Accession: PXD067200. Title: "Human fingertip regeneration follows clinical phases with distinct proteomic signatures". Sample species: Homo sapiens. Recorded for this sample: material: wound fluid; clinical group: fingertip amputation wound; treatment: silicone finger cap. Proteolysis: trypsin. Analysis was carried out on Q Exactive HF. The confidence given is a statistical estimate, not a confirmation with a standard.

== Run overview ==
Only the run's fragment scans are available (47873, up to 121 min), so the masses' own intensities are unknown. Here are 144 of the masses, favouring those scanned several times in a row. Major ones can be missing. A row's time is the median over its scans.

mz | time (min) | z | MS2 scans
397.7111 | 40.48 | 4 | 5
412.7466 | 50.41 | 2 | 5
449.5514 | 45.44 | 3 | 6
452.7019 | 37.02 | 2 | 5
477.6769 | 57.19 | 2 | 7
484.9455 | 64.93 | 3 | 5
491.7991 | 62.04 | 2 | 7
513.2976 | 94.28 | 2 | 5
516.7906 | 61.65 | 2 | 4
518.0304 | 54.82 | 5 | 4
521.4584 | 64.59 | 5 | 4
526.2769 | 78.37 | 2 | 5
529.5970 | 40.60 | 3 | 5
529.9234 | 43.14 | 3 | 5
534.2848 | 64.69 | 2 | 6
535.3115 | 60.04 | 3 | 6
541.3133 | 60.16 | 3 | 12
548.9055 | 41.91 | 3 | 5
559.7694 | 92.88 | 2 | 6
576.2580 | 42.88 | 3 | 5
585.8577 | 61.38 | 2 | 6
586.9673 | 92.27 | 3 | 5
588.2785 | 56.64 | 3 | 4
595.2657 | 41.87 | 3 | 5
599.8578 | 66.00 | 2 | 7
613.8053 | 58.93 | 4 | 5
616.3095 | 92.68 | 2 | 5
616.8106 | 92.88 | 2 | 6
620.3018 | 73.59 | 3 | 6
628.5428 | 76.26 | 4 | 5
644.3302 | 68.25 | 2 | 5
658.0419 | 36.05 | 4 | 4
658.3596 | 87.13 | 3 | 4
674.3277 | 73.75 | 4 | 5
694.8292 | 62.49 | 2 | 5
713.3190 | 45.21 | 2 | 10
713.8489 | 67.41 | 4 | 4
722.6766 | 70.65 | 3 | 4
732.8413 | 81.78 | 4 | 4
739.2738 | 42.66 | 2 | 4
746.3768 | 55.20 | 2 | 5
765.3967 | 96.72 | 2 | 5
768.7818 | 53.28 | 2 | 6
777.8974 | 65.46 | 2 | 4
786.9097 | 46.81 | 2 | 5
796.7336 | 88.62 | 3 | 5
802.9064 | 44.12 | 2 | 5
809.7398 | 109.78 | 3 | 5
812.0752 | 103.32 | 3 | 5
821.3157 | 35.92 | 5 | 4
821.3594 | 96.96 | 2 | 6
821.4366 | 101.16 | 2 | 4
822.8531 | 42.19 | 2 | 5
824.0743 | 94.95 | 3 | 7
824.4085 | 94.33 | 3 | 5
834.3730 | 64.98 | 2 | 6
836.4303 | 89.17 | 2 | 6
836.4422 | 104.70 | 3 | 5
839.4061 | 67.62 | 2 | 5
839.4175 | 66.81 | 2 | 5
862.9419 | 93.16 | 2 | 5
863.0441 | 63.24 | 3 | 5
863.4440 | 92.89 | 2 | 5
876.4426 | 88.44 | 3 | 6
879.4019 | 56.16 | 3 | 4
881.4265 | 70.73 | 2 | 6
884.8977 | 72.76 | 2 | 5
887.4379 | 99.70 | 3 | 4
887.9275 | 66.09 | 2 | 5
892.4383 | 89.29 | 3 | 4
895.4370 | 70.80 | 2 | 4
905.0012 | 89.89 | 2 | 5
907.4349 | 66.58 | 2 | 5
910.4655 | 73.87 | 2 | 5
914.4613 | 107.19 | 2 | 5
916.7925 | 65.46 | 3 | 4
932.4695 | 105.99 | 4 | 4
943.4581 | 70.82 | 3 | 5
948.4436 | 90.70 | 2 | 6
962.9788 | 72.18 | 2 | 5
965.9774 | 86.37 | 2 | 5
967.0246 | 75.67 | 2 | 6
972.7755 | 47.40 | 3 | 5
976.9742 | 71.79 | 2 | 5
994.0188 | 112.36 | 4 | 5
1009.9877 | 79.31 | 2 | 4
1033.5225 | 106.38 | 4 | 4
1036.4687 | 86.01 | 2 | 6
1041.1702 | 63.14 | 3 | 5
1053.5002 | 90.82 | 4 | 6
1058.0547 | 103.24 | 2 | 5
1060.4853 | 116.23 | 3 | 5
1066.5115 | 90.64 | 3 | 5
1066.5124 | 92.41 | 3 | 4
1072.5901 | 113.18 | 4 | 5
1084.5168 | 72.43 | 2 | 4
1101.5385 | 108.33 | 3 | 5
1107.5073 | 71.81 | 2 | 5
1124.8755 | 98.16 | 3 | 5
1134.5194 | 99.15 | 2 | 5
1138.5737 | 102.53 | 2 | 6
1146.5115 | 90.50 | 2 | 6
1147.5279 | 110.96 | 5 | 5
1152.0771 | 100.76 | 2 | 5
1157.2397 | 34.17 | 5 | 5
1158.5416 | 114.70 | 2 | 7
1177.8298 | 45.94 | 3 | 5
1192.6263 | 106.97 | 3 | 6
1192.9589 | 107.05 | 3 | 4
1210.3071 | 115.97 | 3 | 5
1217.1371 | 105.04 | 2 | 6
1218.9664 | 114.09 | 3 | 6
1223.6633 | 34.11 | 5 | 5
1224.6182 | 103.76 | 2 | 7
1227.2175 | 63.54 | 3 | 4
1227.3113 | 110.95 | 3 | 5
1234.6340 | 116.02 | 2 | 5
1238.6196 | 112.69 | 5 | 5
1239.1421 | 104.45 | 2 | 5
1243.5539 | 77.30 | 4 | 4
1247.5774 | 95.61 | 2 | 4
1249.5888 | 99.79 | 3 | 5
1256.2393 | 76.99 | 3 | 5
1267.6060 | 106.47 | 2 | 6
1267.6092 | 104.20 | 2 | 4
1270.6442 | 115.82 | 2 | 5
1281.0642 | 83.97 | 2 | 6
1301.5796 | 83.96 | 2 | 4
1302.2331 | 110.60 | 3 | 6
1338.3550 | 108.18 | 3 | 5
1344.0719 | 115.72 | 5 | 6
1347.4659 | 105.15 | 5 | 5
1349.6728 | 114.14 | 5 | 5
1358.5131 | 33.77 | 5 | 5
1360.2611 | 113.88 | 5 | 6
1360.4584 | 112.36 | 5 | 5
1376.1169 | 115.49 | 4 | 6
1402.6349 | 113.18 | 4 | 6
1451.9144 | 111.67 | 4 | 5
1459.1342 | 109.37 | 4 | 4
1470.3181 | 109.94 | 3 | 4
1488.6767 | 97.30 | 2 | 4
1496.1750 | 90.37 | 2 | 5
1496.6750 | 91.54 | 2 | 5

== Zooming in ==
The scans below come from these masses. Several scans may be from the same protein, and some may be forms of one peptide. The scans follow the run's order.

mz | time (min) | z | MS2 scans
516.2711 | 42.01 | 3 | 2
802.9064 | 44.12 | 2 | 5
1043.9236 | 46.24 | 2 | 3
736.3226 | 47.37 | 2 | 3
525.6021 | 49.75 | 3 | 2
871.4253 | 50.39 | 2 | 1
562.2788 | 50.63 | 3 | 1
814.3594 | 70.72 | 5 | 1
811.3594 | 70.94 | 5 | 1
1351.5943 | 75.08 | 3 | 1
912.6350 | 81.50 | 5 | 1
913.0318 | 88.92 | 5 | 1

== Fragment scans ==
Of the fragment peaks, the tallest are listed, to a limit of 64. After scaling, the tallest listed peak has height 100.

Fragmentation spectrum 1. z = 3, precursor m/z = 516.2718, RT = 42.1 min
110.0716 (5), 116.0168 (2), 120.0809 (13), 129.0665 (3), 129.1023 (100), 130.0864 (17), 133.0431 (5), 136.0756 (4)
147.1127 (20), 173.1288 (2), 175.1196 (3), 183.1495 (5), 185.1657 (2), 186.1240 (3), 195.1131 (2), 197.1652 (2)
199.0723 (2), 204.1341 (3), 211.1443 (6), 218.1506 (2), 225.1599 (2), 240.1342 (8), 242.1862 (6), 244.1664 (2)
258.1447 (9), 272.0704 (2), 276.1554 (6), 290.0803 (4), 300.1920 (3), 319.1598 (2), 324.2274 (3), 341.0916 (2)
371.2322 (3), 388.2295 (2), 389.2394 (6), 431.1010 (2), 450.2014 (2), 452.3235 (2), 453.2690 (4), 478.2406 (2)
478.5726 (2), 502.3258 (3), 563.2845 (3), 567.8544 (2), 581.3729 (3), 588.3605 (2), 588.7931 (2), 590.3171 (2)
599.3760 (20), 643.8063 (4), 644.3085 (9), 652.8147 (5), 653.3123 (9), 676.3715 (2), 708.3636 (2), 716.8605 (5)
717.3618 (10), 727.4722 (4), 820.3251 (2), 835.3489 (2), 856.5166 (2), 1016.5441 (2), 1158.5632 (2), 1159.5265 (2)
Likeliest peptide: LKEC(cam)C(cam)EKPLLEK
Estimated confidence: very high
Interpreted peaks:
m/z 129.1023: y1-H2O
m/z 130.0864: y1-NH3
m/z 133.0431: imm C(cam)
m/z 147.1127: y1
m/z 225.1599: b2-NH3
m/z 242.1862: b2
m/z 258.1447: y2-H2O
m/z 276.1554: y2
m/z 300.1920: y5^2
m/z 324.2274: internal-PLL
m/z 371.2322: b3
m/z 389.2394: y3
m/z 452.3235: internal-KPLL
m/z 453.2690: internal-PLLE
m/z 478.5726: y11^3
m/z 502.3258: y4
m/z 588.7931: y9^2
m/z 599.3760: y5
m/z 644.3085: y10-H2O^2
m/z 653.3123: y10^2
m/z 717.3618: y11^2
m/z 727.4722: y6
m/z 820.3251: b6
m/z 856.5166: y7
m/z 1016.5441: y8
m/z 1158.5632: b9

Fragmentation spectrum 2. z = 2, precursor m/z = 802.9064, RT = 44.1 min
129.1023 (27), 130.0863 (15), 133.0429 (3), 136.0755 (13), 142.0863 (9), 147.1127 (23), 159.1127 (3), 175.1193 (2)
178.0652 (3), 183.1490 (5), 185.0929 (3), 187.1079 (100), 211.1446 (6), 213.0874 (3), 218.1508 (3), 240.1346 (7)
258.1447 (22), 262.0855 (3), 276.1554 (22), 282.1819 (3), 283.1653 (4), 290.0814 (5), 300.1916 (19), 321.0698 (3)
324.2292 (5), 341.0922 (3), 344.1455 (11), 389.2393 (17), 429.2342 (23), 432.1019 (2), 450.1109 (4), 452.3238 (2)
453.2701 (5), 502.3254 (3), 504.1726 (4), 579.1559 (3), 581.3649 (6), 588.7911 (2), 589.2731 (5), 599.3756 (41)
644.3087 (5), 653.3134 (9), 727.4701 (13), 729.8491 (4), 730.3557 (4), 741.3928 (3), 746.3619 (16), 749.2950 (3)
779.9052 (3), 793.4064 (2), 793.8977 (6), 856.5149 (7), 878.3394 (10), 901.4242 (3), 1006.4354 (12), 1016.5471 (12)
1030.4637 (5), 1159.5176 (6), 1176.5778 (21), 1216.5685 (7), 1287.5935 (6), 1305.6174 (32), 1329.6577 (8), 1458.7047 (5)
Compared with scan 1, this peptide measures about 58.00 Da heavier. The peaks in common include that scan's y3, y4, y5, y6, y7, y8, y9^2 and y10^2. Shifted by that mass, divided by the ion's charge: scan 1's b2 to 300.1916, b3 to 429.2342, b6 to 878.3394, b9 to 1216.5685, y11^2 to 746.3619.
Likeliest peptide: LK(cm)EC(cam)C(cam)EKPLLEK
Estimated confidence: moderate
Interpreted peaks:
m/z 129.1023: y1-H2O
m/z 130.0863: y1-NH3
m/z 133.0429: imm C(cam)
m/z 147.1127: y1
m/z 183.1490: internal-PL-CO
m/z 211.1446: internal-PL
m/z 258.1447: y2-H2O
m/z 262.0855: internal-EC(cam)-CO
m/z 276.1554: y2
m/z 282.1819: b2-H2O
m/z 283.1653: b2-NH3
m/z 290.0814: internal-EC(cam)
m/z 300.1916: b2
m/z 321.0698: internal-C(cam)C(cam)
m/z 324.2292: internal-PLL
m/z 389.2393: y3
m/z 429.2342: b3
m/z 432.1019: internal-EC(cam)C(cam)-H2O
m/z 450.1109: internal-EC(cam)C(cam)
m/z 452.3238: internal-KPLL
m/z 453.2701: internal-PLLE
m/z 502.3254: y4
m/z 579.1559: internal-EC(cam)C(cam)E
m/z 581.3649: y5-H2O
m/z 588.7911: y9^2
m/z 599.3756: y5
m/z 644.3087: y10-H2O^2
m/z 653.3134: y10^2
m/z 727.4701: y6
m/z 729.8491: b11^2
m/z 730.3557: b11^2 13C
m/z 746.3619: y11^2
m/z 749.2950: b5
m/z 793.8977: precursor-H2O^2
m/z 856.5149: y7
m/z 878.3394: b6
m/z 1006.4354: b7
m/z 1016.5471: y8
m/z 1176.5778: y9
m/z 1216.5685: b9
m/z 1305.6174: y10
m/z 1329.6577: b10
m/z 1458.7047: b11

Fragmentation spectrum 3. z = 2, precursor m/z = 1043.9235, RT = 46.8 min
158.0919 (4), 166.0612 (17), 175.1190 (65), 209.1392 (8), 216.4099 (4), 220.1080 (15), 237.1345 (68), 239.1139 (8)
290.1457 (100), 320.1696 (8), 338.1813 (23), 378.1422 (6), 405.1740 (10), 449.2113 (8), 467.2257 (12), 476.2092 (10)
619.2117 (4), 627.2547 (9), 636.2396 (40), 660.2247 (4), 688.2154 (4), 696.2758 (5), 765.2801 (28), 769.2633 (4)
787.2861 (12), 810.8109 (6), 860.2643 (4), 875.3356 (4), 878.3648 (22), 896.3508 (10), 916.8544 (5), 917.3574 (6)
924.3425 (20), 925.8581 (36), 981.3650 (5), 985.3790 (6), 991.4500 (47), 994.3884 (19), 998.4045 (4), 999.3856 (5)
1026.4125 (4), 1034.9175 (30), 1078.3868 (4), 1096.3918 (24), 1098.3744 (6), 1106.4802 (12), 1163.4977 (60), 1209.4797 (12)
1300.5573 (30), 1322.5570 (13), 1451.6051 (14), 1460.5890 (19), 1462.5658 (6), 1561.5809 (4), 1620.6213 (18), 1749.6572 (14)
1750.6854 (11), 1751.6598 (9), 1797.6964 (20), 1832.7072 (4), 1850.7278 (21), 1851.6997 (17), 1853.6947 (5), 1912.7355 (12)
Likeliest peptide: VHTEC(cam)C(cam)HGDLLEC(cam)ADDR
Estimated confidence: very high
Interpreted peaks:
m/z 158.0919: y1-NH3
m/z 175.1190: y1
m/z 209.1392: a2
m/z 237.1345: b2
m/z 239.1139: internal-HT
m/z 290.1457: y2
m/z 320.1696: b3-H2O
m/z 338.1813: b3
m/z 405.1740: y3
m/z 449.2113: b4-H2O
m/z 467.2257: b4
m/z 476.2092: y4
m/z 619.2117: y5-NH3
m/z 627.2547: b5
m/z 636.2396: y5
m/z 765.2801: y6
m/z 787.2861: b6
m/z 810.8109: y13^2
m/z 875.3356: y14^2
m/z 878.3648: y7
m/z 896.3508: a7
m/z 916.8544: y15-H2O^2
m/z 917.3574: y15-H2O^2 13C
m/z 924.3425: b7
m/z 925.8581: y15^2
m/z 981.3650: b8
m/z 985.3790: y16-H2O^2
m/z 991.4500: y8
m/z 994.3884: y16^2
m/z 1034.9175: precursor-H2O^2
m/z 1078.3868: b9-H2O
m/z 1096.3918: b9
m/z 1106.4802: y9
m/z 1163.4977: y10
m/z 1209.4797: b10
m/z 1300.5573: y11
m/z 1322.5570: b11
m/z 1451.6051: b12
m/z 1460.5890: y12
m/z 1620.6213: y13
m/z 1749.6572: y14
m/z 1797.6964: b15
m/z 1832.7072: y15-H2O
m/z 1912.7355: b16

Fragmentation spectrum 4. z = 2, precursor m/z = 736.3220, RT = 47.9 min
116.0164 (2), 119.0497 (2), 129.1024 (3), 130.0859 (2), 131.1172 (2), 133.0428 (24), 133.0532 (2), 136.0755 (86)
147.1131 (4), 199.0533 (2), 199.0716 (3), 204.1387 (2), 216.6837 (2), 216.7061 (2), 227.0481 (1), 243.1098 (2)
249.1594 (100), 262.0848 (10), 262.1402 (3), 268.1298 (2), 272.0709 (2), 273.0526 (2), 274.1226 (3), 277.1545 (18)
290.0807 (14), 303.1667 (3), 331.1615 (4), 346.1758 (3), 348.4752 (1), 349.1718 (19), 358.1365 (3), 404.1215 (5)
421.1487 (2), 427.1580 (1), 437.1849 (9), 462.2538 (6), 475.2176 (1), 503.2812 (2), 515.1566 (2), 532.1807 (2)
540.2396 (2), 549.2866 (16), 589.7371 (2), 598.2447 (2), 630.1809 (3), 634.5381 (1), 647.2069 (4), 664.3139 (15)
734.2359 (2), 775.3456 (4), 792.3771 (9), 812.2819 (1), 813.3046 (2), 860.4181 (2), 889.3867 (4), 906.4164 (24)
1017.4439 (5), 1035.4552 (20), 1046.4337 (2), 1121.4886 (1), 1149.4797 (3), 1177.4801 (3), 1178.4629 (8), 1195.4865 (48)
Likeliest peptide: YIC(cam)ENQDSISS(fo)K
Estimated confidence: high
Other candidates: YIC(cam)ENQDSIS(fo)SK (very low)
The peaks do not settle the modification site.
Interpreted peaks under the best match:
m/z 129.1024: y1-H2O
m/z 130.0859: y1-NH3
m/z 133.0428: imm C(cam)
m/z 136.0755: imm Y
m/z 147.1131: y1
m/z 243.1098: internal-NQ
m/z 249.1594: a2
m/z 262.0848: internal-C(cam)E-CO
m/z 262.1402: y2
m/z 272.0709: internal-C(cam)E-H2O
m/z 274.1226: internal-IC(cam)
m/z 277.1545: b2
m/z 290.0807: internal-C(cam)E
m/z 331.1615: y3-H2O
m/z 349.1718: y3
m/z 358.1365: internal-NQD
m/z 404.1215: internal-C(cam)EN
m/z 437.1849: b3
m/z 462.2538: y4
m/z 532.1807: internal-C(cam)ENQ
m/z 549.2866: y5
m/z 589.7371: y10-NH3^2
m/z 598.2447: y10^2
m/z 664.3139: y6
m/z 775.3456: y7-NH3
m/z 792.3771: y7
m/z 889.3867: y8-NH3
m/z 906.4164: y8
m/z 1017.4439: y9-H2O
m/z 1035.4552: y9
m/z 1177.4801: y10-H2O
m/z 1178.4629: y10-NH3
m/z 1195.4865: y10

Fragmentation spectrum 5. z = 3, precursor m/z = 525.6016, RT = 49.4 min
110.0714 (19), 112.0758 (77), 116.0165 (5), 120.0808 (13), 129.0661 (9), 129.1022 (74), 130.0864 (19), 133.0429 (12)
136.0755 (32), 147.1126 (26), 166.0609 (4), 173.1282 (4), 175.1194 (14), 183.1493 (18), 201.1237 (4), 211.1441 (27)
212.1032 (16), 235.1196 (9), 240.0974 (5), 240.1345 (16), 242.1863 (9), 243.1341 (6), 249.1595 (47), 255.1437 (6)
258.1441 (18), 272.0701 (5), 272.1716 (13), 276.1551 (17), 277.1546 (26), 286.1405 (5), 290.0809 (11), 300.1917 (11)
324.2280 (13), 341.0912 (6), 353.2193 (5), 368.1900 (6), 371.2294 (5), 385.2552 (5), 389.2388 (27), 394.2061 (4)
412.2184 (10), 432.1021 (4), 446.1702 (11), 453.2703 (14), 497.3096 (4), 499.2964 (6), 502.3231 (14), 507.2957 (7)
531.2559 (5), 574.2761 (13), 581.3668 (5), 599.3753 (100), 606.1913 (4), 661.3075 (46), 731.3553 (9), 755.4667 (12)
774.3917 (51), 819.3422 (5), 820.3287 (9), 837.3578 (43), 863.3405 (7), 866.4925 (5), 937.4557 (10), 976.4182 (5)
Relative to scan 1, the neutral mass is about 27.99 Da heavier. The peaks in common include scan 1's b3, b6, y1, y2, y3, y4, y5 and y5^2. Moved by the same mass, divided by the ion's charge: that scan's y6 to 755.4667, y11^2 to 731.3553.
Likeliest peptide: LKEC(cam)C(cam)EK(fo)PLLEK
Estimated confidence: high
Interpreted peaks:
m/z 129.1022: y1-H2O
m/z 130.0864: y1-NH3
m/z 133.0429: imm C(cam)
m/z 147.1126: y1
m/z 242.1863: b2
m/z 258.1441: y2-H2O
m/z 276.1551: y2
m/z 300.1917: y5^2
m/z 324.2280: internal-PLL
m/z 353.2193: b3-H2O
m/z 371.2294: b3
m/z 389.2388: y3
m/z 446.1702: internal-C(cam)EK(fo)
m/z 453.2703: internal-PLLE
m/z 502.3231: y4
m/z 531.2559: b4
m/z 581.3668: y5-H2O
m/z 599.3753: y5
m/z 731.3553: y11^2
m/z 755.4667: y6
m/z 820.3287: b6
m/z 866.4925: y7-H2O
m/z 976.4182: b7

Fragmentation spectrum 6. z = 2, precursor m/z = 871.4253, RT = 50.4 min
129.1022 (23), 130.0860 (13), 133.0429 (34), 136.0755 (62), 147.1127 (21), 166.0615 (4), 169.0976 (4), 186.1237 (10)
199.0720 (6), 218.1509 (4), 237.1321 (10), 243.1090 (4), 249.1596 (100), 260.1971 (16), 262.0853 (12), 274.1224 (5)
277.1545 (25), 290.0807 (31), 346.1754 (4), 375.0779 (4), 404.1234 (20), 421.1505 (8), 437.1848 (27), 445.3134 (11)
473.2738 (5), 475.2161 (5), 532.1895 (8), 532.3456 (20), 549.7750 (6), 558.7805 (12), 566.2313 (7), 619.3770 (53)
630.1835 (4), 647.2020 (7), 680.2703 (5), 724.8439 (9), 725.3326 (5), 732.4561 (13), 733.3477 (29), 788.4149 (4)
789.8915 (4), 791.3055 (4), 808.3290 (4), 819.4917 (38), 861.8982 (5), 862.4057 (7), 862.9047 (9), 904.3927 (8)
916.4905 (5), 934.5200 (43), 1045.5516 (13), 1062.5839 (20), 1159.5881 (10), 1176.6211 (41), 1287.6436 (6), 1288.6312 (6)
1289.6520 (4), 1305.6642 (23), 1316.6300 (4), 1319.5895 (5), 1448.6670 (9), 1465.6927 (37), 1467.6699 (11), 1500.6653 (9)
Relative to scan 4, this peptide measures about 270.21 Da heavier. Shared peaks include scan 4's b2, b3 and y1. Shifted by that mass: that scan's y2 to 532.3456 (y4 here), y3 to 619.3770 (y5 here), y4 to 732.4561 (y6 here), y5 to 819.4917 (y7 here), y6 to 934.5200 (y8 here).
Likeliest peptide: YIC(cam)ENQDSISSK(cam)LK
Estimated confidence: high
Interpreted peaks:
m/z 129.1022: y1-H2O
m/z 130.0860: y1-NH3
m/z 133.0429: imm C(cam)
m/z 136.0755: imm Y
m/z 147.1127: y1
m/z 243.1090: internal-NQ
m/z 249.1596: a2
m/z 260.1971: y2
m/z 262.0853: internal-C(cam)E-CO
m/z 274.1224: internal-IC(cam)
m/z 277.1545: b2
m/z 290.0807: internal-C(cam)E
m/z 404.1234: internal-C(cam)EN
m/z 437.1848: b3
m/z 445.3134: y3
m/z 473.2738: internal-ISSK(cam)
m/z 532.3456: y4
m/z 566.2313: b4
m/z 619.3770: y5
m/z 680.2703: b5
m/z 724.8439: y12-NH3^2
m/z 732.4561: y6
m/z 733.3477: y12^2
m/z 789.8915: y13^2
m/z 791.3055: b6-NH3
m/z 808.3290: b6
m/z 819.4917: y7
m/z 862.9047: precursor-NH3^2
m/z 934.5200: y8
m/z 1045.5516: y9-NH3
m/z 1062.5839: y9
m/z 1159.5881: y10-NH3
m/z 1176.6211: y10
m/z 1287.6436: y11-H2O
m/z 1288.6312: y11-NH3
m/z 1305.6642: y11
m/z 1448.6670: y12-NH3
m/z 1465.6927: y12

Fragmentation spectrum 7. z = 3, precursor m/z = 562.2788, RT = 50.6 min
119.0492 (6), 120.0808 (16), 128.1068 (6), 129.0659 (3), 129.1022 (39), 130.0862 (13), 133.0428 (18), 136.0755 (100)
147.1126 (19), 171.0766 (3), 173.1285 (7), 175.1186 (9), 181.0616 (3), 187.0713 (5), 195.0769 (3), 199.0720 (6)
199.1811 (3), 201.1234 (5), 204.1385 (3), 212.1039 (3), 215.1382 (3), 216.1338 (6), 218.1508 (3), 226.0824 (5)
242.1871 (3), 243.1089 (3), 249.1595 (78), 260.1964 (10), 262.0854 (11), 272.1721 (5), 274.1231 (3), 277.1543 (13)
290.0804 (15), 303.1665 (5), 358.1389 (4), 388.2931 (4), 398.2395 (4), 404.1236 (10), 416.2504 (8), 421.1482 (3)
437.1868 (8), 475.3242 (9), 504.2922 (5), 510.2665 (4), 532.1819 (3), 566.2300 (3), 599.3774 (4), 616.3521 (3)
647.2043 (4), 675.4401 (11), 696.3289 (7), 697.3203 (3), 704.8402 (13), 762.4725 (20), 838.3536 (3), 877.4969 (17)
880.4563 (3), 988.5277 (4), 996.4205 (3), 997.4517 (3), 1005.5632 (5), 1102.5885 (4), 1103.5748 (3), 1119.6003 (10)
Relative to scan 6, this peptide measures about 57.02 Da lighter. The peaks in common include that scan's b2, b3, b4, y1 and y2. Shifted by that mass: scan 6's y3 to 388.2931, y4 to 475.3242, y6 to 675.4401, y7 to 762.4725, y8 to 877.4969.
Likeliest peptide: YIC(cam)ENQDSISSKLK
Estimated confidence: very high
Interpreted peaks:
m/z 129.1022: y1-H2O
m/z 130.0862: y1-NH3
m/z 133.0428: imm C(cam)
m/z 136.0755: imm Y
m/z 147.1126: y1
m/z 173.1285: internal-SI-CO
m/z 201.1234: internal-SI
m/z 216.1338: internal-SK
m/z 242.1871: y2-H2O
m/z 243.1089: internal-NQ
m/z 249.1595: a2
m/z 260.1964: y2
m/z 262.0854: internal-C(cam)E-CO
m/z 274.1231: internal-IC(cam)
m/z 277.1543: b2
m/z 290.0804: internal-C(cam)E
m/z 303.1665: internal-SSK
m/z 388.2931: y3
m/z 404.1236: internal-C(cam)EN
m/z 416.2504: internal-ISSK
m/z 437.1868: b3
m/z 475.3242: y4
m/z 532.1819: internal-C(cam)ENQ
m/z 566.2300: b4
m/z 675.4401: y6
m/z 696.3289: y12-NH3^2
m/z 704.8402: y12^2
m/z 762.4725: y7
m/z 877.4969: y8
m/z 988.5277: y9-NH3
m/z 1005.5632: y9
m/z 1119.6003: y10

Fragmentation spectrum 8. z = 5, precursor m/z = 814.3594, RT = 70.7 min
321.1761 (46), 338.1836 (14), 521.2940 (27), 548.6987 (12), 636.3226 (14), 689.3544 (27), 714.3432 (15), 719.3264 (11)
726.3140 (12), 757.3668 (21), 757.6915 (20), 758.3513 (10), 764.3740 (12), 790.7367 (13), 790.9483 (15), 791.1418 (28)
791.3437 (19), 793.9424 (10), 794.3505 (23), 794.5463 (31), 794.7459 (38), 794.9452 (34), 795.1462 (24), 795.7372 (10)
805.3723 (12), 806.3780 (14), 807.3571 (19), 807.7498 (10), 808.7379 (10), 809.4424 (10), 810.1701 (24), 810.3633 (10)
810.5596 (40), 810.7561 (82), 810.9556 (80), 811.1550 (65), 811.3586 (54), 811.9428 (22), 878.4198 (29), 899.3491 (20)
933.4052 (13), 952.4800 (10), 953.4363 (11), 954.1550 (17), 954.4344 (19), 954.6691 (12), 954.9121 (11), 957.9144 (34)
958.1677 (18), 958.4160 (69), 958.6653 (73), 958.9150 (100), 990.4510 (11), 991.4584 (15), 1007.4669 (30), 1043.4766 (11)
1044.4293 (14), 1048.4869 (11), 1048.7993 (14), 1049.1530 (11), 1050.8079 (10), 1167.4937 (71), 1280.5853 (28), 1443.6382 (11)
Likeliest peptide: VHTEC(cam)C(cam)HGDLLEC(cam)ADDRADLAK(cm)YIC(cam)ENQDSISSK
Estimated confidence: very low
Interpreted peaks:
m/z 321.1761: y3
m/z 338.1836: b3
m/z 521.2940: y5
m/z 548.6987: b9^2
m/z 636.3226: y6
m/z 726.3140: b12^2
m/z 757.6915: y19^3
m/z 764.3740: y7
m/z 794.5463: y33^5
m/z 794.7459: y33^5 13C
m/z 794.9452: y33^5 13C2
m/z 795.1462: y33^5 13C3
m/z 806.3780: y13-H2O^2
m/z 810.7561: precursor-H2O^5
m/z 810.9556: precursor-NH3^5
m/z 811.1550: precursor-NH3^5 13C
m/z 811.3586: precursor-NH3^5 13C2
m/z 878.4198: y8
m/z 899.3491: b15^2
m/z 990.4510: y9-NH3
m/z 991.4584: y25^3
m/z 1007.4669: y9
m/z 1048.7993: y27^3
m/z 1167.4937: y10
m/z 1280.5853: y11
m/z 1443.6382: y12

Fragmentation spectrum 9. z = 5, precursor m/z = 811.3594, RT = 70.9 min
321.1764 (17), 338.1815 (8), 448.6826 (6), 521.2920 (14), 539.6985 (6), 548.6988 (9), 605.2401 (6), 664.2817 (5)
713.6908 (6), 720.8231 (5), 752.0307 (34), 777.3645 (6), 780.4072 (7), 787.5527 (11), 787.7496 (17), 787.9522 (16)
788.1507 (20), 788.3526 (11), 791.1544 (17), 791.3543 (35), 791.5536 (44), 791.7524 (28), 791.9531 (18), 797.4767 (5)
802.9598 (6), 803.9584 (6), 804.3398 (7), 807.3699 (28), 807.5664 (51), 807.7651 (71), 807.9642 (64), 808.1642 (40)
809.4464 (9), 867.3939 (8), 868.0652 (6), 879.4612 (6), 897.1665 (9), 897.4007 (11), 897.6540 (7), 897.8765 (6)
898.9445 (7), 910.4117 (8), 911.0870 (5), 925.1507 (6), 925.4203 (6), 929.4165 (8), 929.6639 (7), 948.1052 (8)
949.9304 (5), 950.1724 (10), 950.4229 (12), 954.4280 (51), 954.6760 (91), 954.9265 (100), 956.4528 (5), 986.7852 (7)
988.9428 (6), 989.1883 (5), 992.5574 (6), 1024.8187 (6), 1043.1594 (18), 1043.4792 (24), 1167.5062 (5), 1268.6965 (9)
Likeliest peptide: none found

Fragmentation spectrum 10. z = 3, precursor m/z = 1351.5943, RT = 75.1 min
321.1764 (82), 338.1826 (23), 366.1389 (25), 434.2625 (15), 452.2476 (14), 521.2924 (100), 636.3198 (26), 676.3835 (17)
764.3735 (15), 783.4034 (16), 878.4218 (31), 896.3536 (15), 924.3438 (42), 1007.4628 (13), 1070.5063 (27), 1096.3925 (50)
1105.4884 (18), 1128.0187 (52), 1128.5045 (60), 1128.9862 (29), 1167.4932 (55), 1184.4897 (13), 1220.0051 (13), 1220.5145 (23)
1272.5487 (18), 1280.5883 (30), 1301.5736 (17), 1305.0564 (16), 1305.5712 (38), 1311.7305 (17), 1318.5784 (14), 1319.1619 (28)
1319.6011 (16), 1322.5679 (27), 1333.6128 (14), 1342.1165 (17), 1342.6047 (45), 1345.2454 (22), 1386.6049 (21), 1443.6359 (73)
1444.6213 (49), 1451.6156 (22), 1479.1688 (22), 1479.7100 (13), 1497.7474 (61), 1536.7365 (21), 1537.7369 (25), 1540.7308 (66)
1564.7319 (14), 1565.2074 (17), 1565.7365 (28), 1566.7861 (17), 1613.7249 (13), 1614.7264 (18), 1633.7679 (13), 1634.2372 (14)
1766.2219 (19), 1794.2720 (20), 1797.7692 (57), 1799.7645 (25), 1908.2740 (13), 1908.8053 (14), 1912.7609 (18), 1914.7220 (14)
Against scan 3, this peptide measures about 1965.93 Da heavier. Shared peaks include scan 3's b3, b7, b9, b11 and b12. Moved by the same mass, divided by the ion's charge: that scan's y15^2 to 1908.8053 (y32^2 here).
Likeliest peptide: VHTEC(cam)C(cam)HGDLLEC(cam)ADDRADLAK(carb)YIC(cam)ENQDSISSK
Estimated confidence: high
Interpreted peaks:
m/z 321.1764: y3
m/z 338.1826: b3
m/z 434.2625: y4
m/z 521.2924: y5
m/z 636.3198: y6
m/z 764.3735: y7
m/z 878.4218: y8
m/z 896.3536: a7
m/z 924.3438: b7
m/z 1007.4628: y9
m/z 1096.3925: b9
m/z 1167.4932: y10
m/z 1184.4897: b20^2
m/z 1220.0051: b21^2
m/z 1220.5145: b21^2 13C
m/z 1280.5883: y11
m/z 1301.5736: y22^2
m/z 1305.5712: b22^2
m/z 1322.5679: b11
m/z 1443.6359: y12
m/z 1451.6156: b12
m/z 1479.1688: y25^2
m/z 1565.2074: y27^2
m/z 1614.7264: y13
m/z 1908.8053: y32^2

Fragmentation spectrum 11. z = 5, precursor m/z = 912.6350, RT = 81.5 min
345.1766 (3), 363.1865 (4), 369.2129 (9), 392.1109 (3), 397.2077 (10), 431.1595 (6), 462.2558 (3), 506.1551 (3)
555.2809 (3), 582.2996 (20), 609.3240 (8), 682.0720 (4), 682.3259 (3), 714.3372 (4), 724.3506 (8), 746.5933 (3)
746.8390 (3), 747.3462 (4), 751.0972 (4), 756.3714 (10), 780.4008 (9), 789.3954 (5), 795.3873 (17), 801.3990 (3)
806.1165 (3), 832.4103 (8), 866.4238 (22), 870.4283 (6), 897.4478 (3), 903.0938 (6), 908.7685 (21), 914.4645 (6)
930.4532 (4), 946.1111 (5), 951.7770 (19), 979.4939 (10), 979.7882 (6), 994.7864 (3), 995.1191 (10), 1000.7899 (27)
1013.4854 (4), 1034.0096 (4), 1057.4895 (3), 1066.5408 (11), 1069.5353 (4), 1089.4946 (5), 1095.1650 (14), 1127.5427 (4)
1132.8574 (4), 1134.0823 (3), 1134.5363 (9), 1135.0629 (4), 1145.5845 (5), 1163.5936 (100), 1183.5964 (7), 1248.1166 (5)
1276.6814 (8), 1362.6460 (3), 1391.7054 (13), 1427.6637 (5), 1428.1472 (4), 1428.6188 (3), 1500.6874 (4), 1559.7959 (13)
Likeliest peptide: not identified

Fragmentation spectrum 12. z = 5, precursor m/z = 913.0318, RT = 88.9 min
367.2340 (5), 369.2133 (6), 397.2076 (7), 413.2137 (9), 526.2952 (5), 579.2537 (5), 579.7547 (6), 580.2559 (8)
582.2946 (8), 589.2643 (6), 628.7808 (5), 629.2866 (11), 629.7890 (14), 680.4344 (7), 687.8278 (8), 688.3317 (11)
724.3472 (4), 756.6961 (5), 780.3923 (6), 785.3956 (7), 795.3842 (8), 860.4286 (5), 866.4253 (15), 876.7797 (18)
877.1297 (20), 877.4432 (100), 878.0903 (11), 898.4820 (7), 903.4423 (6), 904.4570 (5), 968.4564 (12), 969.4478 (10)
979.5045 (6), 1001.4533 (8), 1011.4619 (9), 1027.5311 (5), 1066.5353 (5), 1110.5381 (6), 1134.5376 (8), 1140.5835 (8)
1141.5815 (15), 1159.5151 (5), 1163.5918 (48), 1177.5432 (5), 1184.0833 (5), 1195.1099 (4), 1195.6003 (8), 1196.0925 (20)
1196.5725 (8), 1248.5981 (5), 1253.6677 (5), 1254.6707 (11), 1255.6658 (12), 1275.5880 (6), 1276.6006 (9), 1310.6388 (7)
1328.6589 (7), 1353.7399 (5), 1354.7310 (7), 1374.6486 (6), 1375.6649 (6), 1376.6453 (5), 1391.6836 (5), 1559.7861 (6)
Likeliest peptide: (carb)-LKEC(cam)C(cam)EKPLLEKSHC(cam)IAEVENDEM(ox)PADLPSLAADFVESK
Estimated confidence: very low
Other candidates: LK(carb)EC(cam)C(cam)EKPLLEKSHC(cam)IAEVENDEM(ox)PADLPSLAADFVESK (very low)
The peaks do not settle the modification site.
Interpreted peaks under the best match:
m/z 369.2133: internal-PSLA
m/z 397.2076: b3-NH3
m/z 582.2946: y11^2
m/z 687.8278: y13-NH3^2
m/z 688.3317: y13-NH3^2 13C
m/z 724.3472: y6
m/z 780.3923: y15^2
m/z 795.3842: y7
m/z 866.4253: y8
m/z 968.4564: y26^3
m/z 969.4478: b15-H2O^2
m/z 979.5045: y9
m/z 1001.4533: b24^3
m/z 1066.5353: y10
m/z 1163.5918: y11
m/z 1276.6006: y34^3
m/z 1374.6486: y25-H2O^2
m/z 1391.6836: y13
m/z 1559.7861: y15

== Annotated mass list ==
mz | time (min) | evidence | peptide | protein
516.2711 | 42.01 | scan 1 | LKEC(cam)C(cam)EKPLLEK | ALB
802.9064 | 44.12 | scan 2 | LK(cm)EC(cam)C(cam)EKPLLEK (uncertain) | ALB, if the peptide is right
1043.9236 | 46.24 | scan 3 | VHTEC(cam)C(cam)HGDLLEC(cam)ADDR | ALB
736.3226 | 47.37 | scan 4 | YIC(cam)ENQDSISS(fo)K (site uncertain) | ALB
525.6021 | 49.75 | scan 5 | LKEC(cam)C(cam)EK(fo)PLLEK | ALB
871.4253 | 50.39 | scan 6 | YIC(cam)ENQDSISSK(cam)LK | ALB
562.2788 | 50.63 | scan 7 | YIC(cam)ENQDSISSKLK | ALB
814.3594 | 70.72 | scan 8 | VHTEC(cam)C(cam)HGDLLEC(cam)ADDRADLAK(cm)YIC(cam)ENQDSISSK (only a guess) | ALB, if the peptide is right
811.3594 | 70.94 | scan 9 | unknown | -
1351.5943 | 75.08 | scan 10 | VHTEC(cam)C(cam)HGDLLEC(cam)ADDRADLAK(carb)YIC(cam)ENQDSISSK | ALB
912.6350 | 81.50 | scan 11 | unknown | -
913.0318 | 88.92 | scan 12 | (carb)-LKEC(cam)C(cam)EKPLLEKSHC(cam)IAEVENDEM(ox)PADLPSLAADFVESK (only a guess) | ALB, if the peptide is right

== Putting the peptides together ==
- Scans 1, 3, 4, 5, 6, 7 and 10: 5 peptides of Albumin (ALB, P02768). These scans cover residues 265-310 of its 609 residues. Scans 2, 8 and 12 may belong here too.